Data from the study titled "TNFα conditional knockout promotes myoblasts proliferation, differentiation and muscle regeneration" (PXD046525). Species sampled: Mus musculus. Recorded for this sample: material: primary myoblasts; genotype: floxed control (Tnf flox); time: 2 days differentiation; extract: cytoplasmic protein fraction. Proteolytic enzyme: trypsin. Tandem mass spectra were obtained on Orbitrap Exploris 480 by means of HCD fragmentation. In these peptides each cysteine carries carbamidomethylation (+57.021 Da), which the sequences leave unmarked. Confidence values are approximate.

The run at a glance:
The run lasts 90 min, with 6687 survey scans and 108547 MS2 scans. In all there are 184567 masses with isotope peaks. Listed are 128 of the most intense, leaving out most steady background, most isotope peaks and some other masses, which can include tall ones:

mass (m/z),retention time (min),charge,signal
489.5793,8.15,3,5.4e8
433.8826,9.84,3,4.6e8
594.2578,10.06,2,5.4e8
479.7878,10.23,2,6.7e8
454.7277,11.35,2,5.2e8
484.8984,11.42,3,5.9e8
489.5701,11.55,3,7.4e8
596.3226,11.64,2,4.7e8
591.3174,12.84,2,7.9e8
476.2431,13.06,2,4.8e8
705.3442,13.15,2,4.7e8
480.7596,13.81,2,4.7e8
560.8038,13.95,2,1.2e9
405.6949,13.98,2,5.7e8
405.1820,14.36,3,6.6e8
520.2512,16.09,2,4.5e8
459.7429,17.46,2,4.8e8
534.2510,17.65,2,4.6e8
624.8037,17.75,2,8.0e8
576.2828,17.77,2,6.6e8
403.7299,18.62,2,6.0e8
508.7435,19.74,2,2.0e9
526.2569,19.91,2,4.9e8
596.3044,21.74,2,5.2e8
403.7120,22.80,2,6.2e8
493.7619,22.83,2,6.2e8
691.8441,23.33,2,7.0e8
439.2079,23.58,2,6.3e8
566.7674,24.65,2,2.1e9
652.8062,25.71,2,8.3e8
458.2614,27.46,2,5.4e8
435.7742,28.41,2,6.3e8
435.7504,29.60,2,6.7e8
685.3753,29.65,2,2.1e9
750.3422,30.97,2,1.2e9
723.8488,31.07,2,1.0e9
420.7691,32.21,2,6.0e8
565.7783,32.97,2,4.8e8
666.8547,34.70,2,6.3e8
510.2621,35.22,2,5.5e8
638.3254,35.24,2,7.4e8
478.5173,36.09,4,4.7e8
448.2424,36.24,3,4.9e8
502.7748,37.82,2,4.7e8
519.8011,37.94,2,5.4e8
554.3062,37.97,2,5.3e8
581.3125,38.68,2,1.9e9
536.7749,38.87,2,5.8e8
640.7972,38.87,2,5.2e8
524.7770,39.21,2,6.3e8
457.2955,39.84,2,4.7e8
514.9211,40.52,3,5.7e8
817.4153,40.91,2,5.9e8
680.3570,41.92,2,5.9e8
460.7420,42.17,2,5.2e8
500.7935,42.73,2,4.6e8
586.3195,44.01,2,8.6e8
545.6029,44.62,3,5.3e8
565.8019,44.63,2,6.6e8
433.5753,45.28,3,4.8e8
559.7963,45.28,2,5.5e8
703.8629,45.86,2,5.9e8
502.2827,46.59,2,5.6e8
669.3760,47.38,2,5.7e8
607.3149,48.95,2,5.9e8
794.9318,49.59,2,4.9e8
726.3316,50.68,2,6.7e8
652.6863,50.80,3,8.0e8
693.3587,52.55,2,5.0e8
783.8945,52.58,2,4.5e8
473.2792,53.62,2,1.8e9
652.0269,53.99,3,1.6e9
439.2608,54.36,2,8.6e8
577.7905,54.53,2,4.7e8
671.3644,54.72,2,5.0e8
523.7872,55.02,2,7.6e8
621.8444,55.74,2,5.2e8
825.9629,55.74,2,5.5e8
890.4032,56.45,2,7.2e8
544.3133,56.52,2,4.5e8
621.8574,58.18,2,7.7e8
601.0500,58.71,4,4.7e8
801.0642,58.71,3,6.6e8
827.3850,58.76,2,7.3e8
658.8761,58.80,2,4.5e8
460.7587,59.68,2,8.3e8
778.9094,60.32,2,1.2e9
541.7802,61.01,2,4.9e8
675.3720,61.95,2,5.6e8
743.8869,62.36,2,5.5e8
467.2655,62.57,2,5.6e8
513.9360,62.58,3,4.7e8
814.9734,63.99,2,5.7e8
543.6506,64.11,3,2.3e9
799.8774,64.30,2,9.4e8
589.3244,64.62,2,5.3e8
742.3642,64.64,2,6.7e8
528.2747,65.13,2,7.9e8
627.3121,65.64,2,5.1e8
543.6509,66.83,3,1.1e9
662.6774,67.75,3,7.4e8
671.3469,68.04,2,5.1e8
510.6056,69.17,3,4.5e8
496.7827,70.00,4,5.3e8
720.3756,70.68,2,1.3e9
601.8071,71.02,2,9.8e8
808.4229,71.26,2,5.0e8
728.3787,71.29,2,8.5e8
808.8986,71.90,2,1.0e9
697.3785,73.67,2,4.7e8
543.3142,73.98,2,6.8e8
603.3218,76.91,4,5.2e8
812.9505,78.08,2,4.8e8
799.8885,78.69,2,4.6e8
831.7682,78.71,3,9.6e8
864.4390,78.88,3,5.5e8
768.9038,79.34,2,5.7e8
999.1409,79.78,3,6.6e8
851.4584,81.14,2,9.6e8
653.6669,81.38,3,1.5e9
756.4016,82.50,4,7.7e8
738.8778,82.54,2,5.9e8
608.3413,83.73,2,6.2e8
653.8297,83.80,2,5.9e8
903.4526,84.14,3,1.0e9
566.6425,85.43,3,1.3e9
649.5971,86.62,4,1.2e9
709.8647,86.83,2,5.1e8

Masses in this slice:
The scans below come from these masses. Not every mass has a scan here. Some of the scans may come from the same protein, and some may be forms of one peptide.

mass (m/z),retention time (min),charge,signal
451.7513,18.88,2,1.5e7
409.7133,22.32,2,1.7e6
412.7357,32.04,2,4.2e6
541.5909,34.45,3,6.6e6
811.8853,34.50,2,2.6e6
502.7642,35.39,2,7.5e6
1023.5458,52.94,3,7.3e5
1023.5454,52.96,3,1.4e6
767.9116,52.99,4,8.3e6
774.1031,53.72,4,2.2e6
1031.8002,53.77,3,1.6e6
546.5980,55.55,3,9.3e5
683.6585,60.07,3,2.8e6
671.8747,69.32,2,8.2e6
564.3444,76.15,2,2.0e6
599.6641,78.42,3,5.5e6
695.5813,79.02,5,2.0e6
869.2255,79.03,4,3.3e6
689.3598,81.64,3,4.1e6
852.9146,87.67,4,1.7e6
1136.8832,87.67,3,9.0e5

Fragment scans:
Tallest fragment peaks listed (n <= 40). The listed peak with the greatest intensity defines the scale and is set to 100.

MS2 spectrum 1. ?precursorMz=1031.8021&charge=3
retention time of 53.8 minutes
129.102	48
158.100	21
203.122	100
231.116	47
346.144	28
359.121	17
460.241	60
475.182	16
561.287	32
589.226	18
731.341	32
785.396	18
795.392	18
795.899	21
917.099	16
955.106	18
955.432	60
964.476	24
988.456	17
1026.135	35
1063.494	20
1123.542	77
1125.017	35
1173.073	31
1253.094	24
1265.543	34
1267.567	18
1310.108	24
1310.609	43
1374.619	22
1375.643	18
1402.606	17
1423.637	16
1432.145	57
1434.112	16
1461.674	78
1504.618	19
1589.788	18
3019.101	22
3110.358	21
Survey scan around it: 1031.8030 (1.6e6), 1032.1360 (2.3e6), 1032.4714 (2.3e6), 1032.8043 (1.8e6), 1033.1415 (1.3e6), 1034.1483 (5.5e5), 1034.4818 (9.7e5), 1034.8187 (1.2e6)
Suggested sequence: MVDENCVGFDHTVKPVSDMELETPTDK (good)
From: Multifunctional protein CAD (Cad, B2RQC6)
Annotation:
  129.102 y1-H2O
  203.122 a2
  231.116 b2
  346.144 b3
  359.121 internal DEN
  460.241 y4
  475.182 b4
  561.287 y5
  589.226 b5
  731.341 y13^2+
  785.396 y7-H2O
  795.392 y14^2+
  795.899 y14^2+ 13C
  1026.135 precursor-NH3^3+
  1063.494 y9
  1123.542 y20^2+
  1173.073 y21^2+
  1253.094 y22^2+
  1265.543 y11
  1310.108 y23^2+
  1310.609 y23^2+ 13C
  1374.619 y24^2+
  1423.637 y25-NH3^2+
  1432.145 y25^2+
  1461.674 y13
  1504.618 b13
  1589.788 y14

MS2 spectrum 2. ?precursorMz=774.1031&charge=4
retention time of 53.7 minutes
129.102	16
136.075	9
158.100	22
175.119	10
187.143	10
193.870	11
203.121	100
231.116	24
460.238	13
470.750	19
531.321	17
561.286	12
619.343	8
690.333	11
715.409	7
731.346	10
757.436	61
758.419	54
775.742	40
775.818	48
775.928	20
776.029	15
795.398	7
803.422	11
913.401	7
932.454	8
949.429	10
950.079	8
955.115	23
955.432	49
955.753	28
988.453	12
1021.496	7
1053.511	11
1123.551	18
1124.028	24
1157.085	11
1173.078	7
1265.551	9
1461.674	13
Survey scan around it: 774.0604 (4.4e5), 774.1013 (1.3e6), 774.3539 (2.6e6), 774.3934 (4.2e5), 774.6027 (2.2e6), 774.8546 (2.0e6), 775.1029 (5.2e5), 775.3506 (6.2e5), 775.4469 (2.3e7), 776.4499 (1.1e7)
The same neutral mass as scan 1, in a different charge state and at about the same time. Shared peaks include scan 1's y4, y5, y11, y13, y13^2+, y14^2+, y20^2+ and y21^2+.
Suggested sequence: MVDENCVGFDHTVKPVSDMELETPTDK (good)
From: Multifunctional protein CAD (Cad, B2RQC6)
Annotation:
  129.102 y1-H2O
  203.121 a2
  231.116 b2
  460.238 y4
  561.286 y5
  690.333 y6
  731.346 y13^2+
  795.398 y14^2+
  803.422 y7
  932.454 y8
  949.429 b17-H2O^2+
  955.115 y25^3+
  1021.496 y18^2+
  1123.551 y20^2+
  1173.078 y21^2+
  1265.551 y11
  1461.674 y13

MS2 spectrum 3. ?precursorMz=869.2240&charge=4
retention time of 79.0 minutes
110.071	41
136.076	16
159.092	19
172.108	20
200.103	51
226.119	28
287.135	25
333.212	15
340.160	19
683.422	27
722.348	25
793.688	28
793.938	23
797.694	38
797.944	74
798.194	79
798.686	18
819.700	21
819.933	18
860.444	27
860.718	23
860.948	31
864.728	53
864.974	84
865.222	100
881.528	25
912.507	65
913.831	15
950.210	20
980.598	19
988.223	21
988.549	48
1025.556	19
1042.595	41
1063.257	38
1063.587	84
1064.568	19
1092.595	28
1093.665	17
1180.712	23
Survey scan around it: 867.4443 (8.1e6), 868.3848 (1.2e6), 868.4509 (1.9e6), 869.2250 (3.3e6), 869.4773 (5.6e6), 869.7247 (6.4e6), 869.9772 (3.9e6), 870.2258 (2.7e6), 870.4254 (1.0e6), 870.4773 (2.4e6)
Suggested sequence: QASPQNLGSSGLLHPQMSPLLHSLVGQHILSVK (good)
From: Multifunctional protein CAD (Cad, B2RQC6)
Annotation:
  110.071 immonium H
  172.108 a2
  200.103 b2
  226.119 internal PQ
  287.135 b3
  333.212 y3
  722.348 b7-NH3
  797.694 y30^4+
  797.944 y30^4+ 13C
  798.194 y30^4+ 13C2
  864.728 precursor-H2O^4+
  864.974 precursor-NH3^4+
  865.222 precursor-NH3^4+ 13C
  881.528 y8
  912.507 y26^3+
  950.210 y27^3+
  980.598 y9
  988.223 y28^3+
  988.549 y28^3+ 13C
  1042.595 y19^2+
  1063.257 y30^3+
  1063.587 y30^3+ 13C
  1093.665 y10
  1180.712 y11

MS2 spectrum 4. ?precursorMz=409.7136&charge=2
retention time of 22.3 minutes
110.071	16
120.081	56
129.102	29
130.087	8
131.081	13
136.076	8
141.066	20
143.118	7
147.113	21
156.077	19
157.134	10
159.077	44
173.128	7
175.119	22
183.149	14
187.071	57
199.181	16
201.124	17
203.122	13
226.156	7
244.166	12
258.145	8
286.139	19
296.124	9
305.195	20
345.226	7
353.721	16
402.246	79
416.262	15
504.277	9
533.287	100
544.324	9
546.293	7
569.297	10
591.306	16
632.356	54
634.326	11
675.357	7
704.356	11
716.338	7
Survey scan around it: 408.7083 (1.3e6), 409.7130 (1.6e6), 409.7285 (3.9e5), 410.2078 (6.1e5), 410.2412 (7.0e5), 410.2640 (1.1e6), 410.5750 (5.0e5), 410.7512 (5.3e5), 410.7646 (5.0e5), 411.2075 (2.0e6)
Suggested sequence: GEVMGIGR (firm)
From: Multifunctional protein CAD (Cad, B2RQC6)
Annotation:
  159.077 a2
  175.119 y1
  187.071 b2
  258.145 a3
  286.139 b3
  345.226 y3
  402.246 y4
  533.287 y5
  632.356 y6

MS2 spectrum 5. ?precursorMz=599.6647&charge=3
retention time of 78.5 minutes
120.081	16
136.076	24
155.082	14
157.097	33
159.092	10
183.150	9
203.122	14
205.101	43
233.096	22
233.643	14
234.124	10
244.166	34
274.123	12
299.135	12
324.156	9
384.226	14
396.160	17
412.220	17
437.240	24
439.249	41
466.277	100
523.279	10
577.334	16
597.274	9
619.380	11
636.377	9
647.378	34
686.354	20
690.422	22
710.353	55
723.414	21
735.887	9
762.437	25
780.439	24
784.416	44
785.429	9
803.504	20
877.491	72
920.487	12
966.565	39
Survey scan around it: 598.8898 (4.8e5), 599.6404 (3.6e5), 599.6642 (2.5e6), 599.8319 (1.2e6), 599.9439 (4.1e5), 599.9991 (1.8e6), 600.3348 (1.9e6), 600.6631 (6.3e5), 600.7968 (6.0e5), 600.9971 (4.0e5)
Suggested sequence: LCPPELPIPGSGLPPPR (firm)
From: Multifunctional protein CAD (Cad, B2RQC6)
Annotation:
  155.082 internal PG
  233.643 y4^2+
  274.123 b2
  299.135 internal PGSG
  324.156 internal PPE
  412.220 internal PGSGL
  437.240 internal PPEL
  439.249 y9^2+
  466.277 y4
  597.274 b5
  636.377 y6
  647.378 internal PPELPI
  710.353 b6
  723.414 y7
  762.437 y15^2+
  780.439 y8
  877.491 y9
  920.487 b8
Likely co-fragmented peptide: TMYLLGYIPK [z=2] - b2 233.096, y2 244.166, b3 396.160, y5 577.334, y6 690.422, y7 803.504, y8 966.565

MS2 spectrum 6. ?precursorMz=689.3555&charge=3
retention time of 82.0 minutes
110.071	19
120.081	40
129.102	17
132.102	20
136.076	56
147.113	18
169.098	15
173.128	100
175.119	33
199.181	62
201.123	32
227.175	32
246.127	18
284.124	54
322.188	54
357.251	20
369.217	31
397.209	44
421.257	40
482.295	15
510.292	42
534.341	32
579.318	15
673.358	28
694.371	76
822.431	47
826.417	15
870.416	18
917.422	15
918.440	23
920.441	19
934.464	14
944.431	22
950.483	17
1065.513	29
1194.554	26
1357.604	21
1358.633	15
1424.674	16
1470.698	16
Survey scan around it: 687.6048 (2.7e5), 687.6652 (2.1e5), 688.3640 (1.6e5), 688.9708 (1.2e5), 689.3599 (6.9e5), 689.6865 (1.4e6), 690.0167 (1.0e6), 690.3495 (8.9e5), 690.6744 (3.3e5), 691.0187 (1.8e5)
Suggested sequence: LLTSGGLSEDFSFHFAPLK (good)
From: Translation initiation factor eIF2B subunit beta (Eif2b2, Q99LD9)
Annotation:
  110.071 immonium H
  120.081 immonium F
  129.102 y1-H2O
  147.113 y1
  199.181 a2
  227.175 b2
  357.251 y3
  826.417 y15^2+
  920.441 y17^2+
  1424.674 y12

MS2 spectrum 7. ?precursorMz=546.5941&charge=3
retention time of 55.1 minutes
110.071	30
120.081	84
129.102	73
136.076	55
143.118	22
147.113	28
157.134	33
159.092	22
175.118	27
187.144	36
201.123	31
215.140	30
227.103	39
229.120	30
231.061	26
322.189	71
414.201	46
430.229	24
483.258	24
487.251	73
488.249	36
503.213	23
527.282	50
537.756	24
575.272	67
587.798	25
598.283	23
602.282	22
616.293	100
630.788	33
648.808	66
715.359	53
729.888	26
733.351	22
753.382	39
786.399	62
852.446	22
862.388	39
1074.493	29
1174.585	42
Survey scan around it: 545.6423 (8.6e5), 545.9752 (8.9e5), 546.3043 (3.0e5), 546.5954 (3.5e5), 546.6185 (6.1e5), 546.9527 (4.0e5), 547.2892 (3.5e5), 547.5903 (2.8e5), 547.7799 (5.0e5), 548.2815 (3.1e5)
Suggested sequence: LTYWGNTHDLDFR (fair)
From: Multifunctional protein CAD (Cad, B2RQC6), if the peptide is right
Annotation:
  110.071 immonium H
  120.081 immonium F
  136.076 immonium Y
  159.092 immonium W
  175.118 y1
  187.144 a2
  215.140 b2
  322.189 y2
  537.756 y9^2+
  630.788 y10^2+
  1074.493 y9

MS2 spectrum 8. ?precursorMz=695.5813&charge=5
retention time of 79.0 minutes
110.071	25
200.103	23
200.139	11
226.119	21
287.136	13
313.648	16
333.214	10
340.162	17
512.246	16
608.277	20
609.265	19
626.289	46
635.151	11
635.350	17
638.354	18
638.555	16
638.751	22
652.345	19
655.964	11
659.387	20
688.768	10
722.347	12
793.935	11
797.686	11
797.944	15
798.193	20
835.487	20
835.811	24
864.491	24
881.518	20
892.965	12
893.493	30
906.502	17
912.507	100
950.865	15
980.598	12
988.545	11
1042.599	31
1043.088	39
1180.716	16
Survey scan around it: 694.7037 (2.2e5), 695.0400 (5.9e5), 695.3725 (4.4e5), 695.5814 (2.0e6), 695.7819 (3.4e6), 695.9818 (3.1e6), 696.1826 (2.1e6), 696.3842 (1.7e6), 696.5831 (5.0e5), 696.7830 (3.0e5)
The same neutral mass as scan 3, in a different charge state and at about the same time. The peaks in common include scan 3's b2, b3, y3, y8, y9, y11, y19^2+ and y26^3+.
Suggested sequence: QASPQNLGSSGLLHPQMSPLLHSLVGQHILSVK (good)
From: Multifunctional protein CAD (Cad, B2RQC6)
Annotation:
  110.071 immonium H
  200.103 b2
  226.119 internal PQ
  287.136 b3
  333.214 y3
  340.162 internal PQN
  512.246 b5
  608.277 b6-H2O
  609.265 b6-NH3
  626.289 b6
  638.354 y30^5+
  638.555 y30^5+ 13C
  638.751 y30^5+ 13C2
  659.387 y12^2+
  722.347 b7-NH3
  835.487 y23^3+
  864.491 y24^3+
  881.518 y8
  893.493 y25^3+
  912.507 y26^3+
  980.598 y9
  1042.599 y19^2+
  1180.716 y11

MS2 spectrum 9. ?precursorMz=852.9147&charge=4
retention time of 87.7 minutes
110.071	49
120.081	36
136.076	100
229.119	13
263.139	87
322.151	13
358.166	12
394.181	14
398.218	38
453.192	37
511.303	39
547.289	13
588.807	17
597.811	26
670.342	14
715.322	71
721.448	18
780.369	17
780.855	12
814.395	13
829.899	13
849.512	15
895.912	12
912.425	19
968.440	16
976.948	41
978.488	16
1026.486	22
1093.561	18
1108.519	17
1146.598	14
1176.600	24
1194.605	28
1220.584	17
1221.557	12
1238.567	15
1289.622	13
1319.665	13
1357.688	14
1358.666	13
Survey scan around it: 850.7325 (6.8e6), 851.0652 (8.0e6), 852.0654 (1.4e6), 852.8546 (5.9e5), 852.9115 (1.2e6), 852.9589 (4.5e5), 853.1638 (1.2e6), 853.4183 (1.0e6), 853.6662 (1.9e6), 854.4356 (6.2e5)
Suggested sequence: IFHLPLQEDTYVEVDLEHEWTVPSHMPF (good)
From: Multifunctional protein CAD (Cad, B2RQC6)
Annotation:
  110.071 immonium H
  120.081 immonium F
  136.076 immonium Y
  229.119 internal VE
  263.139 y2
  322.151 internal PSH
  358.166 y6^2+
  394.181 y3
  398.218 b3
  453.192 internal HEW
  511.303 b4
  547.289 b9^2+
  588.807 b10-H2O^2+
  597.811 b10^2+
  670.342 b11-H2O^2+
  715.322 y6
  721.448 b6
  814.395 y7
  849.512 b7
  912.425 y15^2+
  976.948 y16^2+
  1026.486 y17^2+
  1093.561 b9
  1176.600 b10-H2O
  1194.605 b10
  1289.622 b21-NH3^2+
  1357.688 b11

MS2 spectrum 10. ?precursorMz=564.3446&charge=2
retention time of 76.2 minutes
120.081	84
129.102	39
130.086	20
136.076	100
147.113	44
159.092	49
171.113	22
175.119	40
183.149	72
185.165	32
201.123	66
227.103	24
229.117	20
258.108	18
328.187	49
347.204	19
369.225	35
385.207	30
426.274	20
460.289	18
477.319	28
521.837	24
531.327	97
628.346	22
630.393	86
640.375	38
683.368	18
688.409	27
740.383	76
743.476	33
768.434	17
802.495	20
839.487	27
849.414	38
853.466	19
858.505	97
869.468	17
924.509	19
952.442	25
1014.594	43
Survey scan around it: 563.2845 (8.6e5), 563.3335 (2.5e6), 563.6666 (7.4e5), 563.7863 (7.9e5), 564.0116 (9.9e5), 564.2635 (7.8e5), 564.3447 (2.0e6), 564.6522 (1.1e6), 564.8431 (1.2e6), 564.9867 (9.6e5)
Suggested sequence: LGVDLVALATR (firm)
From: Multifunctional protein CAD (Cad, B2RQC6)
Annotation:
  171.113 b2
  175.119 y1
  328.187 internal VDL
  347.204 y3
  385.207 b4
  460.289 y4
  531.327 y5
  630.393 y6
  743.476 y7
  858.505 y8
  1014.594 y10

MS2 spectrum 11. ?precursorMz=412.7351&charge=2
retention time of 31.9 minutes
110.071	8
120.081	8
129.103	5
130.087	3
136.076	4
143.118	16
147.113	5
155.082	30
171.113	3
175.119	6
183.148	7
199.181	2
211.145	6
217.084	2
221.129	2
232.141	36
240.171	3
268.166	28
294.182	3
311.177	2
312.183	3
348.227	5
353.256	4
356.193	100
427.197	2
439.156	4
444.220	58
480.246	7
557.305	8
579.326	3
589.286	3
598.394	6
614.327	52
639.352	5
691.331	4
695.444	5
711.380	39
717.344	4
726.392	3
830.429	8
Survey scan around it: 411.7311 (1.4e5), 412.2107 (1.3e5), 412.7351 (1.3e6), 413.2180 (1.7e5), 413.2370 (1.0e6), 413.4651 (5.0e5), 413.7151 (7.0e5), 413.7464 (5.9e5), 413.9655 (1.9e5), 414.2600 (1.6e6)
Suggested sequence: IPGLPDGR (firm)
From: Multifunctional protein CAD (Cad, B2RQC6)
Annotation:
  143.118 internal GL-CO
  155.082 internal PG
  171.113 internal GL
  175.119 y1
  183.148 a2
  211.145 b2
  232.141 y2
  240.171 a3
  268.166 b3
  356.193 y7^2+
  427.197 y4-NH3
  444.220 y4
  480.246 internal PGLPD
  557.305 y5
  614.327 y6
  711.380 y7

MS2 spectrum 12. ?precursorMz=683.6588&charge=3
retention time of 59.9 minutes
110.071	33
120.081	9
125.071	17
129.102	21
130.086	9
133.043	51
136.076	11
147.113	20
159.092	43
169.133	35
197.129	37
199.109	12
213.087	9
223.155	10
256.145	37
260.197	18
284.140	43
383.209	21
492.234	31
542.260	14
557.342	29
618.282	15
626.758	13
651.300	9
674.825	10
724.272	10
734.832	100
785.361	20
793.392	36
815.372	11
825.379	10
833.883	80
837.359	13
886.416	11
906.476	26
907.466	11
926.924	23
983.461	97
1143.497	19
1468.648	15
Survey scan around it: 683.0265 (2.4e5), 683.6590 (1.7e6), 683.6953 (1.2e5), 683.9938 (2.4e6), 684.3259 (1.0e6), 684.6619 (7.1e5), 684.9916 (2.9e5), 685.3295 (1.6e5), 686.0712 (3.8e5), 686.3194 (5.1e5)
Suggested sequence: VPWPTPDLCPACHEEIK (firm)
From: Sulfhydryl oxidase 2 (Qsox2, Q3TMX7)
Annotation:
  110.071 immonium H
  129.102 y1-H2O
  130.086 y1-NH3
  133.043 immonium C(cam)
  147.113 y1
  159.092 immonium W
  169.133 a2
  197.129 b2
  199.109 internal PT
  213.087 internal PD
  256.145 internal PW-CO
  260.197 y2
  284.140 internal PW
  383.209 b3
  492.234 y8^2+
  618.282 y15^3+
  724.272 internal PACHEE
  734.832 y12^2+
  785.361 y13^2+
  793.392 b7
  815.372 y6
  825.379 y14-NH3^2+
  833.883 y14^2+
  886.416 y7
  906.476 b8
  926.924 y15^2+
  983.461 y8
  1143.497 y9
  1468.648 y12

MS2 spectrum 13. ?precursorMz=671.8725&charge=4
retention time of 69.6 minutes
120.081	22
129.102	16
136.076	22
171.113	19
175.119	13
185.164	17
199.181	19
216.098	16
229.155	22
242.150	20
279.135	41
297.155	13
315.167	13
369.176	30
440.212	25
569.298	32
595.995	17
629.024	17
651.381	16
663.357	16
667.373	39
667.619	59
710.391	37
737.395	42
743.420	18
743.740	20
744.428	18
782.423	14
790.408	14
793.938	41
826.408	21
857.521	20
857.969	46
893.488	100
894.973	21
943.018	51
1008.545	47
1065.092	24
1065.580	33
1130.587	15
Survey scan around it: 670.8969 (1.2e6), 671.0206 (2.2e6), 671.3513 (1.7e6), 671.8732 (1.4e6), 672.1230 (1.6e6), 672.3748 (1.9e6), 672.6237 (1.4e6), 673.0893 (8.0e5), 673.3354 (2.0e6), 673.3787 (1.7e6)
Suggested sequence: QSVAAVLMVAQLTQRPVHICHVAR (good)
From: Multifunctional protein CAD (Cad, B2RQC6)
Annotation:
  171.113 internal VA
  175.119 y1
  216.098 b2
  242.150 internal QL
  297.155 b3-H2O
  315.167 b3
  369.176 b4-NH3
  440.212 b5-NH3
  595.995 y15^3+
  629.024 y16^3+
  651.381 b7-H2O
  667.373 precursor-H2O^4+
  667.619 precursor-NH3^4+
  710.391 y18^3+
  737.395 y12^2+
  743.420 y19^3+
  782.423 b8-H2O
  793.938 y13^2+
  857.969 y14^2+
  893.488 y15^2+
  943.018 y16^2+
  1008.545 y17^2+
  1065.092 y18^2+

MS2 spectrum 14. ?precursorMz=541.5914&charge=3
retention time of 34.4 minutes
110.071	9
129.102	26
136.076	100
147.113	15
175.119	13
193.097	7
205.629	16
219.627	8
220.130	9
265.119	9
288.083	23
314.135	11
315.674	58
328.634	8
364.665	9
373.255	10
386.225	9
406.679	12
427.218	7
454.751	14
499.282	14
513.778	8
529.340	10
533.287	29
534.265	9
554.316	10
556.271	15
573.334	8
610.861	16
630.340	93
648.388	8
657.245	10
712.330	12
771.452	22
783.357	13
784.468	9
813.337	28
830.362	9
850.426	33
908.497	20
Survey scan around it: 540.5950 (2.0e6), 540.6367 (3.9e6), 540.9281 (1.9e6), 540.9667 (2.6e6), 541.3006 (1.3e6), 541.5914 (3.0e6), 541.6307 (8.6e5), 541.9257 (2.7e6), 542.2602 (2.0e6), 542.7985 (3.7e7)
Suggested sequence: QFCHTVGYPCVVR (firm)
From: Multifunctional protein CAD (Cad, B2RQC6)
Annotation:
  110.071 immonium H
  136.076 immonium Y
  175.119 y1
  315.674 y5^2+
  328.634 b5-H2O^2+
  373.255 y3
  406.679 b7-H2O^2+
  533.287 y4
  630.340 y5
  657.245 b5-NH3
  813.337 b7-NH3
  830.362 b7
  850.426 y7

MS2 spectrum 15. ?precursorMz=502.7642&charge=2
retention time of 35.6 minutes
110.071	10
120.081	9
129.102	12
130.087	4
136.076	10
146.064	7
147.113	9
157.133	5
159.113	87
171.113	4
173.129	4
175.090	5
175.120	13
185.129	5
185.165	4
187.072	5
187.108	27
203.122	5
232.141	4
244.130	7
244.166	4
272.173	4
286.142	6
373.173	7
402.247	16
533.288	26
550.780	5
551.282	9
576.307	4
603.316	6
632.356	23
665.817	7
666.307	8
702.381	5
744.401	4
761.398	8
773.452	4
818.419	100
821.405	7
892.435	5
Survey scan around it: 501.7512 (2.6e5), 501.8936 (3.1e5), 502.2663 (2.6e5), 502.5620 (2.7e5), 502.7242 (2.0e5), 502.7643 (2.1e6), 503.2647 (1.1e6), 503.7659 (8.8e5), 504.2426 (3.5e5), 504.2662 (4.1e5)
Against scan 4, the neutral mass is about 186.10 Da heavier. Recurring here: scan 4's y1, y4, y5 and y6. Moved by the same mass: that scan's b2 to 373.173 (b4 here).
Suggested sequence: SVGEVMGIGR (firm)
From: Multifunctional protein CAD (Cad, B2RQC6)
Annotation:
  159.113 a2
  171.113 internal GI
  175.120 y1
  187.072 internal GE
  187.108 b2
  232.141 y2
  244.130 b3
  286.142 internal VGE
  373.173 b4
  402.247 y4
  533.288 y5
  632.356 y6
  761.398 y7
  818.419 y8

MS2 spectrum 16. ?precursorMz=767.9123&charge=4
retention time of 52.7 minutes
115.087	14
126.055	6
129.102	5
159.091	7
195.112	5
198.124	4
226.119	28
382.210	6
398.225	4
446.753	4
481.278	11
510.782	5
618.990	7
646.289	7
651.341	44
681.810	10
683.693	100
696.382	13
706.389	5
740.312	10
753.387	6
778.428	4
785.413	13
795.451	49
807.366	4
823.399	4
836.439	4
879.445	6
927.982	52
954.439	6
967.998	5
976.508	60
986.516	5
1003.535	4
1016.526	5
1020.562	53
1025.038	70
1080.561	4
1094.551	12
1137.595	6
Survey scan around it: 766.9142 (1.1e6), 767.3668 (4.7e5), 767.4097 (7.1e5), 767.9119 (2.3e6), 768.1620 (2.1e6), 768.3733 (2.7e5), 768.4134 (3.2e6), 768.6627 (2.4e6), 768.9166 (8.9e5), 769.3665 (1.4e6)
Suggested sequence: KWPQGVVPQPPPSTPATTEITTTPERPR (good)
From: Multifunctional protein CAD (Cad, B2RQC6)
Annotation:
  159.091 immonium W
  195.112 internal PP
  198.124 internal PQ-CO
  226.119 internal PQ
  382.210 internal PQGV
  398.225 b7^2+
  446.753 b8^2+
  481.278 internal PQGVV
  510.782 b9^2+
  618.990 y17^3+
  651.341 y18^3+
  683.693 y19^3+
  696.382 b6
  778.428 b7-NH3
  785.413 y14^2+
  795.451 b7
  879.445 y16^2+
  927.982 y17^2+
  967.998 y18-NH3^2+
  976.508 y18^2+
  1003.535 b9-NH3
  1016.526 y19-NH3^2+
  1020.562 b9
  1025.038 y19^2+
  1080.561 y20-NH3^2+
  1137.595 y21^2+

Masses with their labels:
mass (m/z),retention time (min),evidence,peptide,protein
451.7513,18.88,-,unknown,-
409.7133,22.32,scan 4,GEVMGIGR,Cad
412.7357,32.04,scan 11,IPGLPDGR,Cad
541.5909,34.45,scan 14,QFCHTVGYPCVVR,Cad
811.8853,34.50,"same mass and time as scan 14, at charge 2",QFCHTVGYPCVVR,Cad
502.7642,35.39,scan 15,SVGEVMGIGR,Cad
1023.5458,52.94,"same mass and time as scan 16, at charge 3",KWPQGVVPQPPPSTPATTEITTTPERPR,Cad
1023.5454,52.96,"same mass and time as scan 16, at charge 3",KWPQGVVPQPPPSTPATTEITTTPERPR,Cad
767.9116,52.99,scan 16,KWPQGVVPQPPPSTPATTEITTTPERPR,Cad
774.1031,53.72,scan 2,MVDENCVGFDHTVKPVSDMELETPTDK,Cad
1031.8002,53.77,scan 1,MVDENCVGFDHTVKPVSDMELETPTDK,Cad
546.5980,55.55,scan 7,LTYWGNTHDLDFR (uncertain),"Cad, if the peptide is right"
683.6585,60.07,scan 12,VPWPTPDLCPACHEEIK,Qsox2
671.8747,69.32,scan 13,QSVAAVLMVAQLTQRPVHICHVAR,Cad
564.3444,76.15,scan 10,LGVDLVALATR,Cad
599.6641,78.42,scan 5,LCPPELPIPGSGLPPPR,Cad
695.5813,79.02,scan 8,QASPQNLGSSGLLHPQMSPLLHSLVGQHILSVK,Cad
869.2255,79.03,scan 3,QASPQNLGSSGLLHPQMSPLLHSLVGQHILSVK,Cad
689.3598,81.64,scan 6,LLTSGGLSEDFSFHFAPLK,Eif2b2
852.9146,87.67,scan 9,IFHLPLQEDTYVEVDLEHEWTVPSHMPF,Cad
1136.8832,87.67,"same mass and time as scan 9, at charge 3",IFHLPLQEDTYVEVDLEHEWTVPSHMPF,Cad

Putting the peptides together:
- Scans 1, 2, 3, 4, 5, 8, 9, 10, 11, 13, 14, 15 and 16: 11 peptides of Multifunctional protein CAD (Cad, B2RQC6). These scans cover residues 378-394, 761-770, 782-808, 1076-1088, 1230-1240, 1594-1617, 1739-1766, 1811-1838, 1841-1848 and 1898-1930 of its 2225 residues. Scan 7 may belong here too.